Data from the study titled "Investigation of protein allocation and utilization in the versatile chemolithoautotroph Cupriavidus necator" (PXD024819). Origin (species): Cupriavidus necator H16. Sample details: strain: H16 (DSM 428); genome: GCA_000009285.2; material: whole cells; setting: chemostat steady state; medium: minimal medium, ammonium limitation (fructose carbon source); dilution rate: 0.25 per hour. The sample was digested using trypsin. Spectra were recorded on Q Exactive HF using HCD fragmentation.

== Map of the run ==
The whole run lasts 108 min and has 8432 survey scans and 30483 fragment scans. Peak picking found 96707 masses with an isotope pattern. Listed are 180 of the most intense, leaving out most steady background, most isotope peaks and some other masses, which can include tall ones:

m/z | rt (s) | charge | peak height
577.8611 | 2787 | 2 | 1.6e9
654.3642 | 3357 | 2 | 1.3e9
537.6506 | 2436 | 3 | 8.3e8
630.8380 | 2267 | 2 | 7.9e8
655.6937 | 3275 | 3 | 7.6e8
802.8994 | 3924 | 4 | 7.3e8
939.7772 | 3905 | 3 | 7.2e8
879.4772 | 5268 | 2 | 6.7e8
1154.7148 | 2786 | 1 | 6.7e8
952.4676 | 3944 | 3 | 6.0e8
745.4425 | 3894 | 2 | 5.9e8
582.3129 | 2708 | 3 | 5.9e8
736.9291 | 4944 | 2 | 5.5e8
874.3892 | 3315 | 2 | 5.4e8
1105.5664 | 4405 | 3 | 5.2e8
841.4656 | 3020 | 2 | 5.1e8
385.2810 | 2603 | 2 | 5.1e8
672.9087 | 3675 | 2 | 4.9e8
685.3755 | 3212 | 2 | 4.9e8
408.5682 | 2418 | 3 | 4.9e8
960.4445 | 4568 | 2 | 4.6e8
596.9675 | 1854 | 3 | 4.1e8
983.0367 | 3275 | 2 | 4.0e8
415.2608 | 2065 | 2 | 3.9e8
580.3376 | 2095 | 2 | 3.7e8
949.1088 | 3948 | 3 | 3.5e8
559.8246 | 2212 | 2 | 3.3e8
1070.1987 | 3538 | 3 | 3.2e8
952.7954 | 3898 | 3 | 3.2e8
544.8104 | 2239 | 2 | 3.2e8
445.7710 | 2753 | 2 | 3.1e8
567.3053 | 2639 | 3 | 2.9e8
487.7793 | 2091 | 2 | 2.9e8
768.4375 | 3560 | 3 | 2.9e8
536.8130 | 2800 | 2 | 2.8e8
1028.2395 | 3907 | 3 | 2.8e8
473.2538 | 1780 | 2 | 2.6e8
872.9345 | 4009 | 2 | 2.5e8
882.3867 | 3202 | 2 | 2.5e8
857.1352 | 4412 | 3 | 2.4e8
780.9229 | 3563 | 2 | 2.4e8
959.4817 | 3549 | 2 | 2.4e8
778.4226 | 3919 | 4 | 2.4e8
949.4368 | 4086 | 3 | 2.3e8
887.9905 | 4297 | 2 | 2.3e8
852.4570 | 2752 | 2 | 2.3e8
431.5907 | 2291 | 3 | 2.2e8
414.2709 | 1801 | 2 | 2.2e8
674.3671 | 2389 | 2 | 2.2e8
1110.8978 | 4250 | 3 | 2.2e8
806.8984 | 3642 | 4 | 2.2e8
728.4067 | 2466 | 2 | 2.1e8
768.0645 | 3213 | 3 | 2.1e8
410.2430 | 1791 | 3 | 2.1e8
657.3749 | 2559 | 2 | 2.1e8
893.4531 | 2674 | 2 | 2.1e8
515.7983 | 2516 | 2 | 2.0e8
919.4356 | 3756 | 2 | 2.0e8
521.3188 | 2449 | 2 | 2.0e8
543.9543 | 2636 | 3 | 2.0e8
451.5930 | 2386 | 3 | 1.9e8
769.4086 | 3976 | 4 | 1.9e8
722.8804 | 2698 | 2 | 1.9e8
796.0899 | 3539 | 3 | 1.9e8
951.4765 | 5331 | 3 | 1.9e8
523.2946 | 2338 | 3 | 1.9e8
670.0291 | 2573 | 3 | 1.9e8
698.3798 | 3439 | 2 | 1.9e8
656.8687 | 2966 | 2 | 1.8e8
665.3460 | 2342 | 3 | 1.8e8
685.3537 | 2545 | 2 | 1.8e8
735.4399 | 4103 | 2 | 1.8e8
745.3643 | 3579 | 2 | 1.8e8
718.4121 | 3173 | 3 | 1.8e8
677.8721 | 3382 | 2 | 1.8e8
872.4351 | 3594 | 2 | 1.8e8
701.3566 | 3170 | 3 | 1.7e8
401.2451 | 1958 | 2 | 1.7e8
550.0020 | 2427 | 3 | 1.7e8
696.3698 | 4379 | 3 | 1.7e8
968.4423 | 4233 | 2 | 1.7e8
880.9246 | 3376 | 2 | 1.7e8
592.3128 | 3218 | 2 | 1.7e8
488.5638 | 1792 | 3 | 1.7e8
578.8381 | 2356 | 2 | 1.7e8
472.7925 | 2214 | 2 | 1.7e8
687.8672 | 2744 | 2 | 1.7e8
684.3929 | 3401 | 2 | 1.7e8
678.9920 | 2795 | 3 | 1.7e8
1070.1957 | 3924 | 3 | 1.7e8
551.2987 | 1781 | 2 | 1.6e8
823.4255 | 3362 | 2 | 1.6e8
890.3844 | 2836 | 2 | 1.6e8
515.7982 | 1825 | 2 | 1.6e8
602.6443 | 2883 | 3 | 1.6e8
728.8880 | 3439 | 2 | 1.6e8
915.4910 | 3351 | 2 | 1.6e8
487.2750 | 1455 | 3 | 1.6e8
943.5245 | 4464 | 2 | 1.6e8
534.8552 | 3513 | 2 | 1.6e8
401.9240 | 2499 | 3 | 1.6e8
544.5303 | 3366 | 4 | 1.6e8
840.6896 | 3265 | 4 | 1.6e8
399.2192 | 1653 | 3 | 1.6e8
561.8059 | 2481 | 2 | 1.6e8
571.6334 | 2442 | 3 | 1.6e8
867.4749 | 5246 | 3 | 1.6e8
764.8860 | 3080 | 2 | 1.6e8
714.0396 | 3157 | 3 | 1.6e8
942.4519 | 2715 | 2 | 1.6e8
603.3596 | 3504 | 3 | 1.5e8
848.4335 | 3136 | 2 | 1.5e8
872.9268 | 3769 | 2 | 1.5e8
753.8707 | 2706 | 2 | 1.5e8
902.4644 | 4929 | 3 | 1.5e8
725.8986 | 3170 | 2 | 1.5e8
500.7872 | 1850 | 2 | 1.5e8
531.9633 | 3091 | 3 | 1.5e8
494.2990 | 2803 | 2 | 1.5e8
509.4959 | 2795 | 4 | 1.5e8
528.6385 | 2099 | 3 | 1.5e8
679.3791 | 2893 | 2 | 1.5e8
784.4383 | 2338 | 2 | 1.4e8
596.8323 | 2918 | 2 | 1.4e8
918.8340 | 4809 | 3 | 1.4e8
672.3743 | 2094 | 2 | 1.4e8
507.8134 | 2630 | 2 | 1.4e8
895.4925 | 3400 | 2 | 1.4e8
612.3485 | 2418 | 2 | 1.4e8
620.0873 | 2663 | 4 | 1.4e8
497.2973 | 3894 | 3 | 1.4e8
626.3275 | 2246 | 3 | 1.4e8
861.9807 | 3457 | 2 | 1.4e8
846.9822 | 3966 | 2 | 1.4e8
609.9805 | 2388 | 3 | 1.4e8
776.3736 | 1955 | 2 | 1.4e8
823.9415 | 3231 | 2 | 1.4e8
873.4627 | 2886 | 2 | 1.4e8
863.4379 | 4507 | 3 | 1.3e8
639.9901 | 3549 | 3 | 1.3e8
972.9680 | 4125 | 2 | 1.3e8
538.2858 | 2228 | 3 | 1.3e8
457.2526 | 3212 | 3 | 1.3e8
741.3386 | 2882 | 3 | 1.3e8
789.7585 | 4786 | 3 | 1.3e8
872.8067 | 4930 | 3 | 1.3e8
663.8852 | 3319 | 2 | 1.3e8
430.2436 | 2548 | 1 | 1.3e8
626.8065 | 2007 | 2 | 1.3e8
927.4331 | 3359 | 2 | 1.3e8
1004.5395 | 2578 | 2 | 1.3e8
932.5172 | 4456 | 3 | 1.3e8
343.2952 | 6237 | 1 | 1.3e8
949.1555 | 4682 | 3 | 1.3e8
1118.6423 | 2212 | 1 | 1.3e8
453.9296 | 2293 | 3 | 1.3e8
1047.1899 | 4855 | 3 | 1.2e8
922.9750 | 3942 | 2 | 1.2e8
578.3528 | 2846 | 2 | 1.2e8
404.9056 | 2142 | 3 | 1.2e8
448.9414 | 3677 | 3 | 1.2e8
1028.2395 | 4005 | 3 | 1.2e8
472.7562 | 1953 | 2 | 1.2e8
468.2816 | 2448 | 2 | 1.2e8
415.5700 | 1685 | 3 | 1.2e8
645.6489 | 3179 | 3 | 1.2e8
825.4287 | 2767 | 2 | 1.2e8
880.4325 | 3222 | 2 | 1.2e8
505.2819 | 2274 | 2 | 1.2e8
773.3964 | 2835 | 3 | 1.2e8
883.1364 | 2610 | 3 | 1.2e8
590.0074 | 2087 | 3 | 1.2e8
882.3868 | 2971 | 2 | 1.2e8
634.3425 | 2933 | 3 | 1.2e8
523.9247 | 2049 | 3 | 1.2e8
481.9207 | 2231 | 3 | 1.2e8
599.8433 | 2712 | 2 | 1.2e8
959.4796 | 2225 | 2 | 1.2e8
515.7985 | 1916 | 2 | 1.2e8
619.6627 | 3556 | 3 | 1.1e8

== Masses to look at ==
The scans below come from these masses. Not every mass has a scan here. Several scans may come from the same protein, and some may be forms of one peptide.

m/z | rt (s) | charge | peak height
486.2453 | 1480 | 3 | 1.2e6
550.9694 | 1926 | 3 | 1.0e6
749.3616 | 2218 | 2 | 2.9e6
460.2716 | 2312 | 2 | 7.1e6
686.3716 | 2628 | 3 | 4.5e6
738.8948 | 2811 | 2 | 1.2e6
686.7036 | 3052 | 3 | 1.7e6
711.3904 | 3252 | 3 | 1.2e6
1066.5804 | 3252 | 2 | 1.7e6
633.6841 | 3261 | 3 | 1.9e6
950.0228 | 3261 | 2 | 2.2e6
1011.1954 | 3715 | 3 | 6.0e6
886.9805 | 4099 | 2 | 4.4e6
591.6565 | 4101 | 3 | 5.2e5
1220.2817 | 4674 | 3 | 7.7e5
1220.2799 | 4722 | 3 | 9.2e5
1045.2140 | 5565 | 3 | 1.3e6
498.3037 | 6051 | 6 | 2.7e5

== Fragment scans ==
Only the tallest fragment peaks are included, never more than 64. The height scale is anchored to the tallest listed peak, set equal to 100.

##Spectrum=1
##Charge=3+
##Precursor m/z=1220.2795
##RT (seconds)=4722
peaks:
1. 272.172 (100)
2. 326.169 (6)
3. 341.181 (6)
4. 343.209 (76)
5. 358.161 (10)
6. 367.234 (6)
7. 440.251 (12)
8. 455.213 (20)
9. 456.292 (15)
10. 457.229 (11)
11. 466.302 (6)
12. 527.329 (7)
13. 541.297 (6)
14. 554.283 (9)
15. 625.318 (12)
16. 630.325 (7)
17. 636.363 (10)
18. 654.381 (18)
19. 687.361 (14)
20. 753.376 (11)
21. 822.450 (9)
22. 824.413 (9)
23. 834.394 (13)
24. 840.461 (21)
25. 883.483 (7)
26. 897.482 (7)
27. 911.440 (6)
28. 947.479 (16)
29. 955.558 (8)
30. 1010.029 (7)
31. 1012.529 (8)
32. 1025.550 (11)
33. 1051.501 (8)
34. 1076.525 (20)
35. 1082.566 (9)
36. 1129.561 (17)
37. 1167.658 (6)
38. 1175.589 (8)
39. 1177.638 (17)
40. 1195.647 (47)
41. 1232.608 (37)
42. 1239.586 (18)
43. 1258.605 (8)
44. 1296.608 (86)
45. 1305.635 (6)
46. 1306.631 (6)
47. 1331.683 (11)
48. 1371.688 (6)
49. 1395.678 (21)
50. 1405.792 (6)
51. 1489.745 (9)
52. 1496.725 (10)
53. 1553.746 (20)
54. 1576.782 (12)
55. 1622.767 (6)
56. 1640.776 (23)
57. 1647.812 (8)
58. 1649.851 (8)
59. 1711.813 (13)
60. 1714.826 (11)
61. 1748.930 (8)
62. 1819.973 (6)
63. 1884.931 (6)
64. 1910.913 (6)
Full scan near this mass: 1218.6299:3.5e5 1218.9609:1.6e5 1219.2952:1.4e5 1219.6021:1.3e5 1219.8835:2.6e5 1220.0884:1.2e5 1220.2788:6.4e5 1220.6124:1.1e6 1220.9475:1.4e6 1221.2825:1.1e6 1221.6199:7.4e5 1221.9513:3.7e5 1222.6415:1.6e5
Best hit: VGSPVTLWGQGLPIDEVAQASGTVGYELM[+15.9949]C[+57.0215]ALAPR
Match confidence: 99%
Source protein: Alanine racemase (alr, Q0K9V9)
Explained peaks: [(272.172, "y2"), (343.209, "y3"), (456.292, "y4"), (527.329, "y5"), (687.361, "y6"), (834.394, "y7"), (947.479, "y8"), (1076.525, "y9"), (1239.586, "y10"), (1296.608, "y11"), (1395.678, "y12"), (1496.725, "y13"), (1553.746, "y14"), (1640.776, "y15"), (1711.813, "y16"), (1910.913, "y18"), (341.181, "b4"), (440.251, "b5"), (541.297, "b6"), (654.381, "b7"), (840.461, "b8"), (897.482, "b9"), (1025.550, "b10"), (1082.566, "b11"), (1195.647, "b12"), (1405.792, "b14"), (1649.851, "b16"), (1748.930, "b17"), (1819.973, "b18"), (883.483, "y8-CH4SO"), (1012.529, "y9-CH4SO"), (1175.589, "y10-CH4SO"), (1232.608, "y11-CH4SO"), (1331.683, "y12-CH4SO"), (1489.745, "y14-CH4SO"), (1576.782, "y15-CH4SO"), (1622.767, "y15-H2O"), (1647.812, "y16-CH4SO"), (911.440, "y17-H2O²⁺"), (822.450, "b8-H2O"), (1177.638, "b12-H2O"), (1167.658, "a12"), (326.169, "int. PID"), (358.161, "int. IDE"), (455.213, "int. PIDE"), (457.229, "int. IDEV"), (554.283, "int. PIDEV"), (625.318, "int. PIDEVA")]

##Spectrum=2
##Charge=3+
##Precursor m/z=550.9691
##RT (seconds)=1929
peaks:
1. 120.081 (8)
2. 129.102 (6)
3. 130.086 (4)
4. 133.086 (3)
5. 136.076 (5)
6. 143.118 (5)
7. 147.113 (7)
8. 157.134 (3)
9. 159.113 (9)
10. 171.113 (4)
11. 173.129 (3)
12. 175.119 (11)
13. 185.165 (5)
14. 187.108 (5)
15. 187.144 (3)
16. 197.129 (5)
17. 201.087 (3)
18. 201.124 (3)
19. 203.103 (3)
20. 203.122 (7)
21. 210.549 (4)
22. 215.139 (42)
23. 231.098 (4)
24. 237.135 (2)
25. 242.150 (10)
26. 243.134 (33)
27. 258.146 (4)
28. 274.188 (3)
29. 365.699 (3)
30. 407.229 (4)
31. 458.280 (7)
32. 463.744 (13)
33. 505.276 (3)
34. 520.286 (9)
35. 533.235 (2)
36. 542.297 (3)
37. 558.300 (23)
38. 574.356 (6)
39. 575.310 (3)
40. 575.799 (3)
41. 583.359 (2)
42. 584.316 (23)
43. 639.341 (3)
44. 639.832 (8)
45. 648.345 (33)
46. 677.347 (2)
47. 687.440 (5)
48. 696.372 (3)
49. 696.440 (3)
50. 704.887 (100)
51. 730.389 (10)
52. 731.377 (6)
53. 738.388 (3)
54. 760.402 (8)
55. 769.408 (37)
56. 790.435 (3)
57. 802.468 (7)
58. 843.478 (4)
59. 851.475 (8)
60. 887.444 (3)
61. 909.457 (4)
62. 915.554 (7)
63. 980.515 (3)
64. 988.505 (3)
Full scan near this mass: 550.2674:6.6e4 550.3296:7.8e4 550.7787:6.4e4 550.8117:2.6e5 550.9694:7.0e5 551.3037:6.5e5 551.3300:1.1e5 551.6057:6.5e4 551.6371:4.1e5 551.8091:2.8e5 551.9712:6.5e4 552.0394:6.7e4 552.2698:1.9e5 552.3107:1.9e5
Best hit: LELQQLPRN[+0.9840]ANPTR
Match confidence: 95%
Source protein: Small ribosomal subunit protein uS14 (rpsN, Q0K632)
Explained peaks: [(175.119, "y1"), (558.300, "y5"), (463.744, "y8²⁺"), (520.286, "y9²⁺"), (584.316, "y10²⁺"), (648.345, "y11²⁺"), (704.887, "y12²⁺"), (769.408, "y13²⁺"), (243.134, "b2"), (909.457, "y8-NH3"), (575.310, "y10-H2O²⁺"), (575.799, "y10-NH3²⁺"), (639.341, "y11-H2O²⁺"), (696.372, "y12-NH3²⁺"), (760.402, "y13-H2O²⁺"), (215.139, "a2"), (242.150, "int. LQ")]

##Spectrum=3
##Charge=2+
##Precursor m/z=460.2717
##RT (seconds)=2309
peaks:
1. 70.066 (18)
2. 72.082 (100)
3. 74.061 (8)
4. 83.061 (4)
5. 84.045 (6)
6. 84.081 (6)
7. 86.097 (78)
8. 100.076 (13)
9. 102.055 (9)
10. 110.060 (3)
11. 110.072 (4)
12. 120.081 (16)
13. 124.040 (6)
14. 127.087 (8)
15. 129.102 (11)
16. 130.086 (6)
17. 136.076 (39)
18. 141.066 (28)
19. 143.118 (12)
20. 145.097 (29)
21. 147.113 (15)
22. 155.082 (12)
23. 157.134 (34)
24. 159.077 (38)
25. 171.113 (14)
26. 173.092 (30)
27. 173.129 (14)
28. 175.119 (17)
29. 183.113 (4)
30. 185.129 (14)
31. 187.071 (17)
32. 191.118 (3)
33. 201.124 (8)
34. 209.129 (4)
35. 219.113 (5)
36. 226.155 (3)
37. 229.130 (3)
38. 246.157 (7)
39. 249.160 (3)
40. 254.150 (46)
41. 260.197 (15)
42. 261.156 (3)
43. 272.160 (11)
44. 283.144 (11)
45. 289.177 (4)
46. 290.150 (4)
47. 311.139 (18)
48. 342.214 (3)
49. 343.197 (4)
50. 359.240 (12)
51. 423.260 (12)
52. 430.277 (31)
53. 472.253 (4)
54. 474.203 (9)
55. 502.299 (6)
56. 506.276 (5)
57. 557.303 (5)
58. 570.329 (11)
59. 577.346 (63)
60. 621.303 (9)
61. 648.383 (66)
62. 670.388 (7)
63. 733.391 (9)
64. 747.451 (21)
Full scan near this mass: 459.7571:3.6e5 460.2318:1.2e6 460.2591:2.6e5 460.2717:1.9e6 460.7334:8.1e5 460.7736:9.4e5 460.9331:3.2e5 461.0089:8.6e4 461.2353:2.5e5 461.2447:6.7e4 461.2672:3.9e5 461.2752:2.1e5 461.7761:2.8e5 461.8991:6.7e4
Best hit: ATVAFALAR
Match confidence: 99%
Source protein: Aspartate racemase (racX, Q0JYH1)
Explained peaks: [(175.119, "y1"), (246.157, "y2"), (359.240, "y3"), (430.277, "y4"), (577.346, "y5"), (289.177, "y5²⁺"), (648.383, "y6"), (747.451, "y7"), (173.092, "b2"), (272.160, "b3"), (343.197, "b4"), (229.130, "y2-NH3"), (342.214, "y3-NH3"), (155.082, "b2-H2O"), (254.150, "b3-H2O"), (472.253, "b5-H2O"), (145.097, "a2"), (143.118, "int. VA-CO"), (157.134, "int. AL-CO"), (171.113, "int. VA"), (173.129, "int. TV-CO"), (183.113, "int. TV-H2O"), (185.129, "int. AL"), (191.118, "int. AF-CO"), (201.124, "int. TV"), (219.113, "int. AF"), (290.150, "int. AFA"), (72.082, "V immonium"), (74.061, "T immonium"), (86.097, "L/I immonium"), (120.081, "F immonium")]

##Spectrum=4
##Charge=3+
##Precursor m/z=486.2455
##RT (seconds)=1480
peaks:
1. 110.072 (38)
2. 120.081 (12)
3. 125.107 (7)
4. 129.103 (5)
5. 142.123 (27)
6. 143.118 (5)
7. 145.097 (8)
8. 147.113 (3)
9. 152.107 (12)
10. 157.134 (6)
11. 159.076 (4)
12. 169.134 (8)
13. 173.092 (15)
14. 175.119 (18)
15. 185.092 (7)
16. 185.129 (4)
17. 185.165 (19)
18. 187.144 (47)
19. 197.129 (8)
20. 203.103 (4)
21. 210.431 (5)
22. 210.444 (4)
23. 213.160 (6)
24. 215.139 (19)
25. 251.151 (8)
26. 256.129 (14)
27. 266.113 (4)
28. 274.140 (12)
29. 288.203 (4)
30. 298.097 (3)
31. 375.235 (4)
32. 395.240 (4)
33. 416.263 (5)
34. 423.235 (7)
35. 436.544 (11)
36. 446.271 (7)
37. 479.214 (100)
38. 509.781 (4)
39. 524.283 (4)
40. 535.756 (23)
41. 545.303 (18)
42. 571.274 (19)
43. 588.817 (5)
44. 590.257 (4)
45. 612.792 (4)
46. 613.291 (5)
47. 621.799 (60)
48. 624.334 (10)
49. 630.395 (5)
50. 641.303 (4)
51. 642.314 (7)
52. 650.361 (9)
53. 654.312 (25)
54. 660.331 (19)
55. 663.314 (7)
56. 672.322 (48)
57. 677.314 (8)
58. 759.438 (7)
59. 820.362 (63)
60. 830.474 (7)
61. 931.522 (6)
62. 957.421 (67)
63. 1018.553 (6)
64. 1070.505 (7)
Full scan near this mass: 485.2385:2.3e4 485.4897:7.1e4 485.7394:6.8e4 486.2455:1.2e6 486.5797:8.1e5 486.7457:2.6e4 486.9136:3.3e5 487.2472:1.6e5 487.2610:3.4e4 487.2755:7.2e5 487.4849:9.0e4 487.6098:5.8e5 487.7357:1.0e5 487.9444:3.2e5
Best hit: LTTAIHC[+57.0215]DEQLR
Match confidence: 99%
Source protein: Alanine racemase (alr, Q0K9V9)
Explained peaks: [(175.119, "y1"), (288.203, "y2"), (416.263, "y3"), (545.303, "y4"), (660.331, "y5"), (820.362, "y6"), (957.421, "y7"), (479.214, "y7²⁺"), (1070.505, "y8"), (535.756, "y8²⁺"), (571.274, "y9²⁺"), (621.799, "y10²⁺"), (672.322, "y11²⁺"), (215.139, "b2"), (612.792, "y10-H2O²⁺"), (613.291, "y10-NH3²⁺"), (663.314, "y11-H2O²⁺"), (197.129, "b2-H2O"), (187.144, "a2"), (145.097, "int. TA-CO"), (157.134, "int. AI-CO"), (173.092, "int. TA"), (185.092, "int. TT-H2O"), (185.129, "int. AI"), (203.103, "int. TT"), (251.151, "int. IH"), (256.129, "int. TTA-H2O"), (274.140, "int. TTA"), (298.097, "int. HC[+57.0215]"), (423.235, "int. TAIH"), (110.072, "H immonium")]

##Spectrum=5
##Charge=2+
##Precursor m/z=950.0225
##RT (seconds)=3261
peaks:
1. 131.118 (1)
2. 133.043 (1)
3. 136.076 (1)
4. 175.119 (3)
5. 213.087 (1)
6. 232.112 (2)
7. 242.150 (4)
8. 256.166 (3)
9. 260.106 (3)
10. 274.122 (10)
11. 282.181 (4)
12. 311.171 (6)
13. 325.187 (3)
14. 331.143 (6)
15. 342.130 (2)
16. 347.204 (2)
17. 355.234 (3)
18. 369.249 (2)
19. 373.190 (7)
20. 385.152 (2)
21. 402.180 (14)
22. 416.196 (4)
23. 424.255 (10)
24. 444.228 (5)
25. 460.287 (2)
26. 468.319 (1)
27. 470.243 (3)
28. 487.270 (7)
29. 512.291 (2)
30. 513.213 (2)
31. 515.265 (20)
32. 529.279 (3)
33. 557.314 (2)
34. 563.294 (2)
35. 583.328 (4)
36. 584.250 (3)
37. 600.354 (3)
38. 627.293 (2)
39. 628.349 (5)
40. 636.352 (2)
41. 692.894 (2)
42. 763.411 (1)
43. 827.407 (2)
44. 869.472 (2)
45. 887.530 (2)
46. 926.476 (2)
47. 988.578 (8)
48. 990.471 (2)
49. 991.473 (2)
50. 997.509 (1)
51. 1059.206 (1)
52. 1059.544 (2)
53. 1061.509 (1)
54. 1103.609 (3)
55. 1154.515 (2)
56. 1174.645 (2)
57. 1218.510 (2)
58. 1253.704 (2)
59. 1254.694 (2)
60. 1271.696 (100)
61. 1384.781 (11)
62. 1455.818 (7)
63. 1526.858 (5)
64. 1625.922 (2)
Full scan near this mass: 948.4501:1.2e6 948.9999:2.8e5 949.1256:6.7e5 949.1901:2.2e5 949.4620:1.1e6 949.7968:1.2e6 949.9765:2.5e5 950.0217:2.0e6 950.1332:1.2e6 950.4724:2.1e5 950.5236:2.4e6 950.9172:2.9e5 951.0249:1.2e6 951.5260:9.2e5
Best hit: IC[+57.0215]VAALPADTGSVAILATR
Match confidence: 99%
Source protein: Aspartate racemase (racX, Q0JYH1)
Explained peaks: [(175.119, "y1"), (347.204, "y3"), (460.287, "y4"), (887.530, "y9"), (988.578, "y10"), (1103.609, "y11"), (1174.645, "y12"), (1271.696, "y13"), (636.352, "y13²⁺"), (1384.781, "y14"), (692.894, "y14²⁺"), (1455.818, "y15"), (1526.858, "y16"), (1625.922, "y17"), (274.122, "b2"), (373.190, "b3"), (444.228, "b4"), (515.265, "b5"), (628.349, "b6"), (487.270, "a5"), (600.354, "a6"), (232.112, "int. C[+57.0215]V-CO"), (242.150, "int. VAA"), (256.166, "int. AAL"), (260.106, "int. C[+57.0215]V"), (282.181, "int. ALP"), (331.143, "int. C[+57.0215]VA"), (355.234, "int. VAAL"), (369.249, "int. AILA"), (402.180, "int. C[+57.0215]VAA"), (133.043, "C(cam) immonium")]

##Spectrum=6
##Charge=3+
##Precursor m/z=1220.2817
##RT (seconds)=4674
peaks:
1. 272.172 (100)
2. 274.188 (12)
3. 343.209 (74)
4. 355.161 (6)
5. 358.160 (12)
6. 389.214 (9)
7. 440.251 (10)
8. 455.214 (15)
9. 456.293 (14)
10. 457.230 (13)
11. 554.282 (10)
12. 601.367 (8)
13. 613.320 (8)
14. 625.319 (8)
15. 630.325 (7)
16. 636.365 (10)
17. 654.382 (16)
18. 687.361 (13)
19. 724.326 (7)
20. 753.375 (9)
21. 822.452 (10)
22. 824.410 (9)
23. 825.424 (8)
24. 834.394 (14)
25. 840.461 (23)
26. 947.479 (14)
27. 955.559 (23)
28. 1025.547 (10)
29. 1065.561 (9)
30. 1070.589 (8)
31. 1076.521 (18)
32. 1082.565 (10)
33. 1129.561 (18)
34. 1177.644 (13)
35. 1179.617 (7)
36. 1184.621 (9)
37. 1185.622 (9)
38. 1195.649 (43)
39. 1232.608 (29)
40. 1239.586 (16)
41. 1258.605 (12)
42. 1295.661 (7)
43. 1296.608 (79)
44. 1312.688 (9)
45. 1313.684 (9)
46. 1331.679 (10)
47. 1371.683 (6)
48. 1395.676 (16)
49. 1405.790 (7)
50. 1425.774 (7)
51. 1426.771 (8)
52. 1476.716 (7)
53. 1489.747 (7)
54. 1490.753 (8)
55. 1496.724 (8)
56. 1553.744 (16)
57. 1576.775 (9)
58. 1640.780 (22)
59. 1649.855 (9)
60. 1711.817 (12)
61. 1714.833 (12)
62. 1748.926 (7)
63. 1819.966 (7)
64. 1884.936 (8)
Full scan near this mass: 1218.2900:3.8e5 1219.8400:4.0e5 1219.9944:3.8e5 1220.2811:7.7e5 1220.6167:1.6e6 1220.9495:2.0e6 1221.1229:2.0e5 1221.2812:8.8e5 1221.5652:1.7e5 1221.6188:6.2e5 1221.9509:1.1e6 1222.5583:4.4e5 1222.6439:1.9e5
Same precursor as scan 1. Shared peaks include that scan's y9, y10, y11, y12, y13, y14, y15 and y16.
Best hit: VGSPVTLWGQGLPIDEVAQASGTVGYELM[+15.9949]C[+57.0215]ALAPR
Match confidence: 99%
Source protein: Alanine racemase (alr, Q0K9V9)
Explained peaks: [(272.172, "y2"), (343.209, "y3"), (456.293, "y4"), (687.361, "y6"), (834.394, "y7"), (947.479, "y8"), (1076.521, "y9"), (1239.586, "y10"), (1296.608, "y11"), (1395.676, "y12"), (1496.724, "y13"), (1553.744, "y14"), (1640.780, "y15"), (1711.817, "y16"), (440.251, "b5"), (654.382, "b7"), (840.461, "b8"), (1025.547, "b10"), (1082.565, "b11"), (1195.649, "b12"), (1405.790, "b14"), (1649.855, "b16"), (1748.926, "b17"), (1819.966, "b18"), (1232.608, "y11-CH4SO"), (1331.679, "y12-CH4SO"), (1489.747, "y14-CH4SO"), (1576.775, "y15-CH4SO"), (822.452, "b8-H2O"), (1177.644, "b12-H2O"), (358.160, "int. IDE"), (455.214, "int. PIDE"), (457.230, "int. IDEV"), (554.282, "int. PIDEV"), (625.319, "int. PIDEVA"), (1490.753, "y14-CH4SO 13C")]

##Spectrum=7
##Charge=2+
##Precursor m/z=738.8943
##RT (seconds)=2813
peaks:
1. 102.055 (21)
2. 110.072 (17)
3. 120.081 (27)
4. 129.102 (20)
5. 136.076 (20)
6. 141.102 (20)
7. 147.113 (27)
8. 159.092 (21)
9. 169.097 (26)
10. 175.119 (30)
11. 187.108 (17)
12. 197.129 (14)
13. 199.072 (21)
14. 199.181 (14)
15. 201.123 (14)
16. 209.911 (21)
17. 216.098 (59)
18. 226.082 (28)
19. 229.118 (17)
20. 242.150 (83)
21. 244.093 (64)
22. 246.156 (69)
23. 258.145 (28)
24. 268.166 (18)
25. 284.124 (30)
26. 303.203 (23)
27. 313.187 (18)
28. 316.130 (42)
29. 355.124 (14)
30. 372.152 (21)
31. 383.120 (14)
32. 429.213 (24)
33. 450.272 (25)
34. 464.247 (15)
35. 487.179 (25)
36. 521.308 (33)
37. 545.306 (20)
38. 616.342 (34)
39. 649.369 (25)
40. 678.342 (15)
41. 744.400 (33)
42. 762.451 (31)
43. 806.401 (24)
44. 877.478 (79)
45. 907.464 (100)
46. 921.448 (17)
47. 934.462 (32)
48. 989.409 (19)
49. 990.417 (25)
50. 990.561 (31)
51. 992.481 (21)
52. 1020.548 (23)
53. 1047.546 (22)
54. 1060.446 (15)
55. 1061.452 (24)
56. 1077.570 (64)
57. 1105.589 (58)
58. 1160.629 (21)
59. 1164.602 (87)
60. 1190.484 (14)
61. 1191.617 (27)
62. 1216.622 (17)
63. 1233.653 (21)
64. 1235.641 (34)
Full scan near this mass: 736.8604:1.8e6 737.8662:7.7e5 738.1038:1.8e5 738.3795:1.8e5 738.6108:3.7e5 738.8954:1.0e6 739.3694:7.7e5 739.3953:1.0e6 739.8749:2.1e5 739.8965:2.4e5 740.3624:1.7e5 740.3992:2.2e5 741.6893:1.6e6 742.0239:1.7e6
Best hit: GALASGIYQAALDAR
Match confidence: 99%
Source protein: Aspartate racemase (racX, Q0JYH1)
Explained peaks: [(175.119, "y1"), (246.156, "y2"), (545.306, "y5"), (616.342, "y6"), (744.400, "y7"), (907.464, "y8"), (1020.548, "y9"), (1077.570, "y10"), (1164.602, "y11"), (1235.641, "y12"), (242.150, "b3"), (313.187, "b4"), (216.098, "int. ASG"), (258.145, "int. SGI"), (136.076, "Y immonium")]

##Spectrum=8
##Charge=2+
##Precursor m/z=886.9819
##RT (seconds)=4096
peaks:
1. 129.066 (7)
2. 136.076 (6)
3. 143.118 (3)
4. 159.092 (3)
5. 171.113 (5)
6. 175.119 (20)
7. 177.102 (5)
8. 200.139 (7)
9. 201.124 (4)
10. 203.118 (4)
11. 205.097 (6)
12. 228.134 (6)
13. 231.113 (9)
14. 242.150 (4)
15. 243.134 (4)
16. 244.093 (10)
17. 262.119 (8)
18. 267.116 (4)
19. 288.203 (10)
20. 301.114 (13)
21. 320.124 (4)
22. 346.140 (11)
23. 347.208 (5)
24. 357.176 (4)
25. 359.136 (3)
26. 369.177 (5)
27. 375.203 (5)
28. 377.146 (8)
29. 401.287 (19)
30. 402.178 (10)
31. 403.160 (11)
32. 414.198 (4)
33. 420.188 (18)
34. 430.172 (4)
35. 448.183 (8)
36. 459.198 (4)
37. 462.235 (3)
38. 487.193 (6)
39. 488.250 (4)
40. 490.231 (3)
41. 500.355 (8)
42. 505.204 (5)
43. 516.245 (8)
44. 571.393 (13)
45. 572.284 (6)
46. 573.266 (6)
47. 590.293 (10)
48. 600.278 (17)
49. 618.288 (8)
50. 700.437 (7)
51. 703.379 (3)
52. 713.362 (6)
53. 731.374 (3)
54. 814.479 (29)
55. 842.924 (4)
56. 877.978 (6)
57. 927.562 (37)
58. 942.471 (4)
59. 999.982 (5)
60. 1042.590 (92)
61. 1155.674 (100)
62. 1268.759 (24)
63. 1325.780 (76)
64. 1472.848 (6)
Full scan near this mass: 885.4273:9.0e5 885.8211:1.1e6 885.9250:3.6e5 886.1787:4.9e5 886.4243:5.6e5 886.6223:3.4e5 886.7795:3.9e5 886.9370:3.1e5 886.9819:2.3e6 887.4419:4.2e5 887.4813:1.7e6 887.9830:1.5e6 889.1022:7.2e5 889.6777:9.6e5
Best hit: GADGFGLLDLNEAVLLR
Match confidence: 99%
Source protein: Alanine racemase (alr, Q0K9V9)
Explained peaks: [(175.119, "y1"), (288.203, "y2"), (401.287, "y3"), (500.355, "y4"), (571.393, "y5"), (700.437, "y6"), (814.479, "y7"), (927.562, "y8"), (1042.590, "y9"), (1155.674, "y10"), (1268.759, "y11"), (1325.780, "y12"), (1472.848, "y13"), (129.066, "b2"), (244.093, "b3"), (301.114, "b4"), (448.183, "b5"), (505.204, "b6"), (618.288, "b7"), (731.374, "b8"), (430.172, "b5-H2O"), (487.193, "b6-H2O"), (600.278, "b7-H2O"), (713.362, "b8-H2O"), (420.188, "a5"), (590.293, "a7"), (703.379, "a8"), (877.978, "parent-H2O²⁺"), (143.118, "int. GL-CO"), (171.113, "int. GL"), (177.102, "int. GF-CO"), (200.139, "int. LN-CO"), (205.097, "int. GF"), (228.134, "int. LN"), (262.119, "int. GFG"), (320.124, "int. DGF"), (357.176, "int. LNE"), (375.203, "int. GFGL"), (377.146, "int. DGFG"), (414.198, "int. NEAV")]

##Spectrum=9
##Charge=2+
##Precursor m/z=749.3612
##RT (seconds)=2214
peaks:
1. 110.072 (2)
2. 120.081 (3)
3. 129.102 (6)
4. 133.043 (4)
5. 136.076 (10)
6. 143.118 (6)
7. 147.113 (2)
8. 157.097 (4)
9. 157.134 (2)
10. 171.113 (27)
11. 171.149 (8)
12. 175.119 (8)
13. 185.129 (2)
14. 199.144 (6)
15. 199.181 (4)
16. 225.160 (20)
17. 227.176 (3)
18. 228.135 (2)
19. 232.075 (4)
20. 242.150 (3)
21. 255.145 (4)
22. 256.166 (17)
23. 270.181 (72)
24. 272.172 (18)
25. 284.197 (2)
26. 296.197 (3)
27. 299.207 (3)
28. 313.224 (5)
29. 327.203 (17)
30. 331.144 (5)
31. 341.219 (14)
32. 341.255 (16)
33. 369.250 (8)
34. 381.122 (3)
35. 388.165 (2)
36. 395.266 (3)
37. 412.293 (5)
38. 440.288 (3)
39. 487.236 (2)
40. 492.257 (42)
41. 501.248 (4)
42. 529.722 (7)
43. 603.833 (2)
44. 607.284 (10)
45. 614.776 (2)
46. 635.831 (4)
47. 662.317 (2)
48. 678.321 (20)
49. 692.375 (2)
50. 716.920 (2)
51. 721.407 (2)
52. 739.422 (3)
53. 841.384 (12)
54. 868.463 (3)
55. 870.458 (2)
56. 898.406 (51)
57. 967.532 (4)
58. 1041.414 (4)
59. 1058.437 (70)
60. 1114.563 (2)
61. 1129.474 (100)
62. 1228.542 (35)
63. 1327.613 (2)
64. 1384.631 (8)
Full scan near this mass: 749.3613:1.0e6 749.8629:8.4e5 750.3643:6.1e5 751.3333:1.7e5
Best hit: IGVVAC[+57.0215]GYADGYPR
Match confidence: 99%
Source protein: Alanine racemase (alr, Q0K9V9)
Explained peaks: [(175.119, "y1"), (272.172, "y2"), (492.257, "y4"), (607.284, "y5"), (678.321, "y6"), (841.384, "y7"), (898.406, "y8"), (1058.437, "y9"), (529.722, "y9²⁺"), (1129.474, "y10"), (1228.542, "y11"), (614.776, "y11²⁺"), (1327.613, "y12"), (1384.631, "y13"), (171.113, "b2"), (270.181, "b3"), (369.250, "b4"), (440.288, "b5"), (255.145, "y2-NH3"), (1041.414, "y9-NH3"), (143.118, "a2"), (341.255, "a4"), (412.293, "a5"), (129.102, "int. GV-CO"), (157.097, "int. GV"), (171.149, "int. VV-CO"), (199.144, "int. VV"), (232.075, "int. AC[+57.0215]"), (256.166, "int. GVV"), (327.203, "int. GVVA"), (331.144, "int. VAC[+57.0215]"), (381.122, "int. C[+57.0215]GY"), (388.165, "int. VAC[+57.0215]G"), (133.043, "C(cam) immonium"), (136.076, "Y immonium")]
Further peaks fit a co-eluting peptide: IIGVM[+15.9949]VESHLVAGR (2+), giving b2 227.176, b3 284.197, y7 739.422, y8 868.463, y9 967.532, y10 1114.563

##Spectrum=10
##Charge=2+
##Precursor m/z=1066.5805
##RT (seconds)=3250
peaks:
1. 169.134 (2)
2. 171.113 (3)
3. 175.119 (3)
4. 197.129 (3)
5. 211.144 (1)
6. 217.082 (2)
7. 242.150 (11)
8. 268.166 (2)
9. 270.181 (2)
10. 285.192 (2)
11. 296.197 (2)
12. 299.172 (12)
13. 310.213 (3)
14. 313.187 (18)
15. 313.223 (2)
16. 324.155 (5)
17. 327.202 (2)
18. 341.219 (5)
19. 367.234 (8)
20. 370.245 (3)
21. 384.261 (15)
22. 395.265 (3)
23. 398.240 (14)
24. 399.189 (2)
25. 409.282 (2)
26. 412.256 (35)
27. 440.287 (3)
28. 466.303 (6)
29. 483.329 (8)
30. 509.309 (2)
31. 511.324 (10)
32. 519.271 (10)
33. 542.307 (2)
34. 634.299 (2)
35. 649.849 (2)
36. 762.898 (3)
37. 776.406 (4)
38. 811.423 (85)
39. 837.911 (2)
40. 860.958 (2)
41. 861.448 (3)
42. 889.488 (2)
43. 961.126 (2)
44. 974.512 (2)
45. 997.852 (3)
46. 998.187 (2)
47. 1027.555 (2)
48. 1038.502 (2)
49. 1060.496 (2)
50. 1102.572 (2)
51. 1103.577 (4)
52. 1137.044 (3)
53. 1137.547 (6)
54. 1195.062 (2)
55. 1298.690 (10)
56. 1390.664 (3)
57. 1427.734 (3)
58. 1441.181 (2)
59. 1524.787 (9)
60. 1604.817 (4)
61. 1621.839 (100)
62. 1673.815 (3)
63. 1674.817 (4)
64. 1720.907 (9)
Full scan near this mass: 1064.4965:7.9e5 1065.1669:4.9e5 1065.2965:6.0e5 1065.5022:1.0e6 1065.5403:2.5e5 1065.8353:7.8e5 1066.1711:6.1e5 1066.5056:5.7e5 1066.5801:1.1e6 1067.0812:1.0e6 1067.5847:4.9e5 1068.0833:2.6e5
Best hit: GIAAVVPPEPVQLQVDAC[+57.0215]IR
Match confidence: 99%
Source protein: Aspartate racemase (racX, Q0JYH1)
Explained peaks: [(175.119, "y1"), (519.271, "y4"), (634.299, "y5"), (974.512, "y8"), (1102.572, "y9"), (1298.690, "y11"), (649.849, "y11²⁺"), (1427.734, "y12"), (1524.787, "y13"), (762.898, "y13²⁺"), (1621.839, "y14"), (811.423, "y14²⁺"), (1720.907, "y15"), (860.958, "y15²⁺"), (171.113, "b2"), (242.150, "b3"), (313.187, "b4"), (412.256, "b5"), (511.324, "b6"), (1604.817, "y14-NH3"), (285.192, "a4"), (384.261, "a5"), (483.329, "a6"), (169.134, "int. VP-CO"), (197.129, "int. VP"), (270.181, "int. AVV"), (296.197, "int. VVP"), (324.155, "int. PPE"), (341.219, "int. VQL"), (367.234, "int. AVVP")]

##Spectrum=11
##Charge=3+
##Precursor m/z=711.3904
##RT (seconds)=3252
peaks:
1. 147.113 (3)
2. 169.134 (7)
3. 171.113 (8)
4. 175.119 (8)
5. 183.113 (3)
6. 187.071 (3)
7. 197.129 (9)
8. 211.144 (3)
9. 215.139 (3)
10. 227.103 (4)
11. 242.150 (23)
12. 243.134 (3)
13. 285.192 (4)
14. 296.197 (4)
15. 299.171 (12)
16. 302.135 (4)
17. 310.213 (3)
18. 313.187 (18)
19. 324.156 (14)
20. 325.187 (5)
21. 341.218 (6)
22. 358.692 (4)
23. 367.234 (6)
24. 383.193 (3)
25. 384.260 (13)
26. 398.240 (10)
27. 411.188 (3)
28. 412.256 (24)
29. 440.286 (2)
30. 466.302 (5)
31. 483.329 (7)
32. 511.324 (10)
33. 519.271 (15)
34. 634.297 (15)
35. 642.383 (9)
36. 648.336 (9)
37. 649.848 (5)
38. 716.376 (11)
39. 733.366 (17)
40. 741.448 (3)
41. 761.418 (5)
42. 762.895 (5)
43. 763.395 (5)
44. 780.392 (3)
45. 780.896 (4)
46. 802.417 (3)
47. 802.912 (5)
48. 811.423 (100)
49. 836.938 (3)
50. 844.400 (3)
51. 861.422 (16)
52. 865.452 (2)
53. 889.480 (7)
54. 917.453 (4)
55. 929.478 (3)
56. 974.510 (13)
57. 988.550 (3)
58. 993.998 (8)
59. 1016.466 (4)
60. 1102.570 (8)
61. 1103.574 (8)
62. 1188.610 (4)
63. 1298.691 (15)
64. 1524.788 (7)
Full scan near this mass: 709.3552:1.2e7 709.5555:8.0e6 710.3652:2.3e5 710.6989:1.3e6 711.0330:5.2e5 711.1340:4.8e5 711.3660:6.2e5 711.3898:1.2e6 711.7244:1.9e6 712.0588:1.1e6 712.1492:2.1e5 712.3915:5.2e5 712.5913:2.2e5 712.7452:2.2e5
Same neutral mass as scan 10, in a different charge state and at about the same time. The peaks in common include scan 10's y5, y8, y9, y11, y11²⁺, y13, y13²⁺ and y14²⁺.
Best hit: GIAAVVPPEPVQLQVDAC[+57.0215]IR
Match confidence: 99%
Source protein: Aspartate racemase (racX, Q0JYH1)
Explained peaks: [(175.119, "y1"), (519.271, "y4"), (634.297, "y5"), (733.366, "y6"), (861.422, "y7"), (974.510, "y8"), (1102.570, "y9"), (1298.691, "y11"), (649.848, "y11²⁺"), (1524.788, "y13"), (762.895, "y13²⁺"), (811.423, "y14²⁺"), (171.113, "b2"), (242.150, "b3"), (313.187, "b4"), (412.256, "b5"), (511.324, "b6"), (844.400, "y7-NH3"), (802.417, "y14-H2O²⁺"), (802.912, "y14-NH3²⁺"), (285.192, "a4"), (384.260, "a5"), (483.329, "a6"), (169.134, "int. VP-CO"), (187.071, "int. DA"), (197.129, "int. VP"), (227.103, "int. PE"), (296.197, "int. VVP"), (324.156, "int. PPE"), (325.187, "int. PVQ"), (341.218, "int. VQL"), (367.234, "int. AVVP"), (648.336, "int. PPEPVQ"), (763.395, "y13²⁺ 13C"), (1103.574, "y9 13C")]

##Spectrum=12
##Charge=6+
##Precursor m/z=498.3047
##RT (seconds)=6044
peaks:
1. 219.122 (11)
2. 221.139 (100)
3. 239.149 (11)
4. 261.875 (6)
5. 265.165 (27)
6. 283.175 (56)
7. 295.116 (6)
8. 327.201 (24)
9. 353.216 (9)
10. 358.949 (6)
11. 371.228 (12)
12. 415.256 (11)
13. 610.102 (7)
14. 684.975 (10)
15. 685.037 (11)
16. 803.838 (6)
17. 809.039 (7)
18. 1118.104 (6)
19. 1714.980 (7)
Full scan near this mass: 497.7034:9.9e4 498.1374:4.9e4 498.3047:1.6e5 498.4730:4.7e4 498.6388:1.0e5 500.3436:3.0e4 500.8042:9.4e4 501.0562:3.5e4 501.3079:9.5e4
Best hit: unassigned

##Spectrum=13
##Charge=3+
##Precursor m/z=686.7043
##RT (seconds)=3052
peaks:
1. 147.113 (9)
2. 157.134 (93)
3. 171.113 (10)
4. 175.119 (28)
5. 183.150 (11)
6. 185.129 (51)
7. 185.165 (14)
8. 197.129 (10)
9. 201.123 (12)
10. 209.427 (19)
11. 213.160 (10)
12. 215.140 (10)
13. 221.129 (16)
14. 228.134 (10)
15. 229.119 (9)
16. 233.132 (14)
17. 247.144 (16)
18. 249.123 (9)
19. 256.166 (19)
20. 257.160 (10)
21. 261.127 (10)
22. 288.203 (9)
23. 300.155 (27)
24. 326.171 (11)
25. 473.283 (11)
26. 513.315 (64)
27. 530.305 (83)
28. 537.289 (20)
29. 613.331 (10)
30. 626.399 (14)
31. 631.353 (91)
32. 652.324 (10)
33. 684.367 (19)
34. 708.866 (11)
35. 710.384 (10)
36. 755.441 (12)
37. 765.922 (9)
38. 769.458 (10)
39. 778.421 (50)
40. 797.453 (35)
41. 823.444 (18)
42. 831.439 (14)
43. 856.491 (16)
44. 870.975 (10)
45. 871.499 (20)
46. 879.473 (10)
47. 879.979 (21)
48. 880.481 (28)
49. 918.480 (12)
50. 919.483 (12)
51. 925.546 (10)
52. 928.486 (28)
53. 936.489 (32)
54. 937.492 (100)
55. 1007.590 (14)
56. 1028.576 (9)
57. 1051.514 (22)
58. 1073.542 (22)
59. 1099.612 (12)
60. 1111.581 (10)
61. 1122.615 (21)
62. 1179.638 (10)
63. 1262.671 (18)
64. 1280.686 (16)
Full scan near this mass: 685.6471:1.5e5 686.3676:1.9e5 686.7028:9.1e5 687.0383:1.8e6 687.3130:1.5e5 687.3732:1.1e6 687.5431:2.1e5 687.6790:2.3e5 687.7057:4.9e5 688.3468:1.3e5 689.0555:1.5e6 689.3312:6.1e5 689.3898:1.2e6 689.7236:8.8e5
Best hit: IAALGVGAAIM[+15.9949]GC[+57.0215]TEIPVAAR with an M+1 precursor
Match confidence: 90%
Source protein: Aspartate racemase (racX, Q0JYH1)
Explained peaks: [(175.119, "y1"), (513.315, "y5"), (257.160, "y5²⁺"), (626.399, "y6"), (755.441, "y7"), (856.491, "y8"), (1073.542, "y10"), (185.129, "b2"), (256.166, "b3"), (157.134, "a2"), (228.134, "int. VGA")]

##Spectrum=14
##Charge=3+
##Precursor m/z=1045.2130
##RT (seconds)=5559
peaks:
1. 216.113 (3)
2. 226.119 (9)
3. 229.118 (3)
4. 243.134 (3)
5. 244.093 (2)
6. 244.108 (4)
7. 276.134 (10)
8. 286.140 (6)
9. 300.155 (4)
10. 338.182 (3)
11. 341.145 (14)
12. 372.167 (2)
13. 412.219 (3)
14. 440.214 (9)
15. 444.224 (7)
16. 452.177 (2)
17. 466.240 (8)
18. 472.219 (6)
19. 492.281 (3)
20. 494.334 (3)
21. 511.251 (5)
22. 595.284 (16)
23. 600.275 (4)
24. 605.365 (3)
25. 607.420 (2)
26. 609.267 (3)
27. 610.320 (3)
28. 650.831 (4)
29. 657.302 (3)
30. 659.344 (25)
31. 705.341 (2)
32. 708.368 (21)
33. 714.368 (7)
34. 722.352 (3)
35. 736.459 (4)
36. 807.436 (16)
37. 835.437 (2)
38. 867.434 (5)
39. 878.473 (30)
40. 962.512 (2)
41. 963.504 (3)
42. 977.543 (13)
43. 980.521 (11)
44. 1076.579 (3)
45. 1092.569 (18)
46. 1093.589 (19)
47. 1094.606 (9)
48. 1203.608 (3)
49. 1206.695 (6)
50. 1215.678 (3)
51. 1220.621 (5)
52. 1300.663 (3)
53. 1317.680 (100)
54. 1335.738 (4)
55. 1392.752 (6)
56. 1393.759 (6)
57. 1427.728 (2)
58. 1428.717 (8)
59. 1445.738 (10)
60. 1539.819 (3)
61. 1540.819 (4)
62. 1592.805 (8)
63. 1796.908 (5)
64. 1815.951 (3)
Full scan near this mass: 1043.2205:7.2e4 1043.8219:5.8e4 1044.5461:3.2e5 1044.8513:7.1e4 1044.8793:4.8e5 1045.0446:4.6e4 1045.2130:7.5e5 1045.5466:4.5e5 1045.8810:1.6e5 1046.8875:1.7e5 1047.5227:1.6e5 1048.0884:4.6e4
Best hit: DLGWQGPILLLEGFFQPQDVAVIEQYR with an M+2 precursor
Match confidence: 99%
Source protein: Alanine racemase (alr, Q0K9V9)
Explained peaks: [(338.182, "y2"), (466.240, "y3"), (595.284, "y4"), (708.368, "y5"), (807.436, "y6"), (878.473, "y7"), (977.543, "y8"), (1092.569, "y9"), (1220.621, "y10"), (1317.680, "y11"), (659.344, "y11²⁺"), (1445.738, "y12"), (1592.805, "y13"), (1796.908, "y15"), (229.118, "b2"), (286.140, "b3"), (472.219, "b4"), (600.275, "b5"), (657.302, "b6"), (867.434, "b8"), (980.521, "b9"), (1206.695, "b11"), (1335.738, "b12"), (1392.752, "b13"), (1539.819, "b14"), (1203.608, "y10-NH3"), (1300.663, "y11-NH3"), (650.831, "y11-NH3²⁺"), (1427.728, "y12-H2O"), (1428.717, "y12-NH3"), (714.368, "y12-H2O²⁺"), (962.512, "b9-H2O"), (444.224, "a4"), (216.113, "int. GW-CO"), (226.119, "int. QP"), (243.134, "int. LE"), (244.093, "int. QD"), (244.108, "int. GW"), (276.134, "int. FQ"), (300.155, "int. LEG"), (341.145, "int. PQD"), (372.167, "int. GWQ"), (440.214, "int. PQDV"), (511.251, "int. PQDVA"), (610.320, "int. PQDVAV"), (1393.759, "b13 13C"), (1540.819, "b14 13C")]

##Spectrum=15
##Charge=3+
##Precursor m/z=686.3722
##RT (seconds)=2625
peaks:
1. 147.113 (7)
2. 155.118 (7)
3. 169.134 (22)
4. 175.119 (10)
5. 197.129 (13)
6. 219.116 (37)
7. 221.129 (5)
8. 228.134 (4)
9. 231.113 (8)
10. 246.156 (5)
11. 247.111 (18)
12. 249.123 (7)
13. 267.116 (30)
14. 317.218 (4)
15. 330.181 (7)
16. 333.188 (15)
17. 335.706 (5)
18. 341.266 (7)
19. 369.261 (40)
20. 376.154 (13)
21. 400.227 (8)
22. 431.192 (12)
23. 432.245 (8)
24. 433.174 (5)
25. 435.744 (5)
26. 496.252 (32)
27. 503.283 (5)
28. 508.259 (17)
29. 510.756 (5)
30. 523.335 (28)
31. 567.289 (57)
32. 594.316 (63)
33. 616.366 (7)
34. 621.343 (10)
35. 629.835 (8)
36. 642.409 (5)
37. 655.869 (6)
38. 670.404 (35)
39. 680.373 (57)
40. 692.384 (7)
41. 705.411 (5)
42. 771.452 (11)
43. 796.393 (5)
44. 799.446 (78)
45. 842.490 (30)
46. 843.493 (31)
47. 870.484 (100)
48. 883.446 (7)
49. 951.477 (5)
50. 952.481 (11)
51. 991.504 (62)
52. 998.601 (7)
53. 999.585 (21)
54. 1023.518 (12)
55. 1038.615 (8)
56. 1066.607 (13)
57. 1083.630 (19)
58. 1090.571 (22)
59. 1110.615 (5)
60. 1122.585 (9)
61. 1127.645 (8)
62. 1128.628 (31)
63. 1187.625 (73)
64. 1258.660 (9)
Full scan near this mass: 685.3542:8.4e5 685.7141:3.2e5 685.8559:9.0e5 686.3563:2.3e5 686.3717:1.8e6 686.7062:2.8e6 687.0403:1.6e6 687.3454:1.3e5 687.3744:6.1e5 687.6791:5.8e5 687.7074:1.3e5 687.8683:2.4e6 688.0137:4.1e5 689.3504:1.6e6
Best hit: unassigned

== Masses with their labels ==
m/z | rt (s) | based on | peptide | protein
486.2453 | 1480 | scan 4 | LTTAIHC[+57.0215]DEQLR | alr
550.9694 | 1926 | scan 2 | LELQQLPRN[+0.9840]ANPTR | rpsN
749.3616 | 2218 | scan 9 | IGVVAC[+57.0215]GYADGYPR | alr
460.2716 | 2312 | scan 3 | ATVAFALAR | racX
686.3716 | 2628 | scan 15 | unknown | -
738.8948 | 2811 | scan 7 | GALASGIYQAALDAR | racX
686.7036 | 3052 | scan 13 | IAALGVGAAIM[+15.9949]GC[+57.0215]TEIPVAAR with an M+1 precursor | racX
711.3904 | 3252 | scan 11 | GIAAVVPPEPVQLQVDAC[+57.0215]IR | racX
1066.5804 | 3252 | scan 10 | GIAAVVPPEPVQLQVDAC[+57.0215]IR | racX
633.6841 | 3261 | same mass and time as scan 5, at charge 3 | IC[+57.0215]VAALPADTGSVAILATR | racX
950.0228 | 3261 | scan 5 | IC[+57.0215]VAALPADTGSVAILATR | racX
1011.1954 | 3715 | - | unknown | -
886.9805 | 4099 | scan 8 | GADGFGLLDLNEAVLLR | alr
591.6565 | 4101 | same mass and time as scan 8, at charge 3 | GADGFGLLDLNEAVLLR | alr
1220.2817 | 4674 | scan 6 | VGSPVTLWGQGLPIDEVAQASGTVGYELM[+15.9949]C[+57.0215]ALAPR | alr
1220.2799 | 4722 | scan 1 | VGSPVTLWGQGLPIDEVAQASGTVGYELM[+15.9949]C[+57.0215]ALAPR | alr
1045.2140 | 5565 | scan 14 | DLGWQGPILLLEGFFQPQDVAVIEQYR with an M+2 precursor | alr
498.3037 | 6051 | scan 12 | unknown | -

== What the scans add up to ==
- Scans 1, 4, 6, 8, 9 and 14: 5 peptides of Alanine racemase (alr, Q0K9V9). These scans cover residues 52-107, 265-278 and 320-354 of its 373 residues.
- Scans 3, 5, 7, 10, 11 and 13: 5 peptides of Aspartate racemase (racX, Q0JYH1). These scans cover residues 113-166, 187-207 and 226-234 of its 240 residues.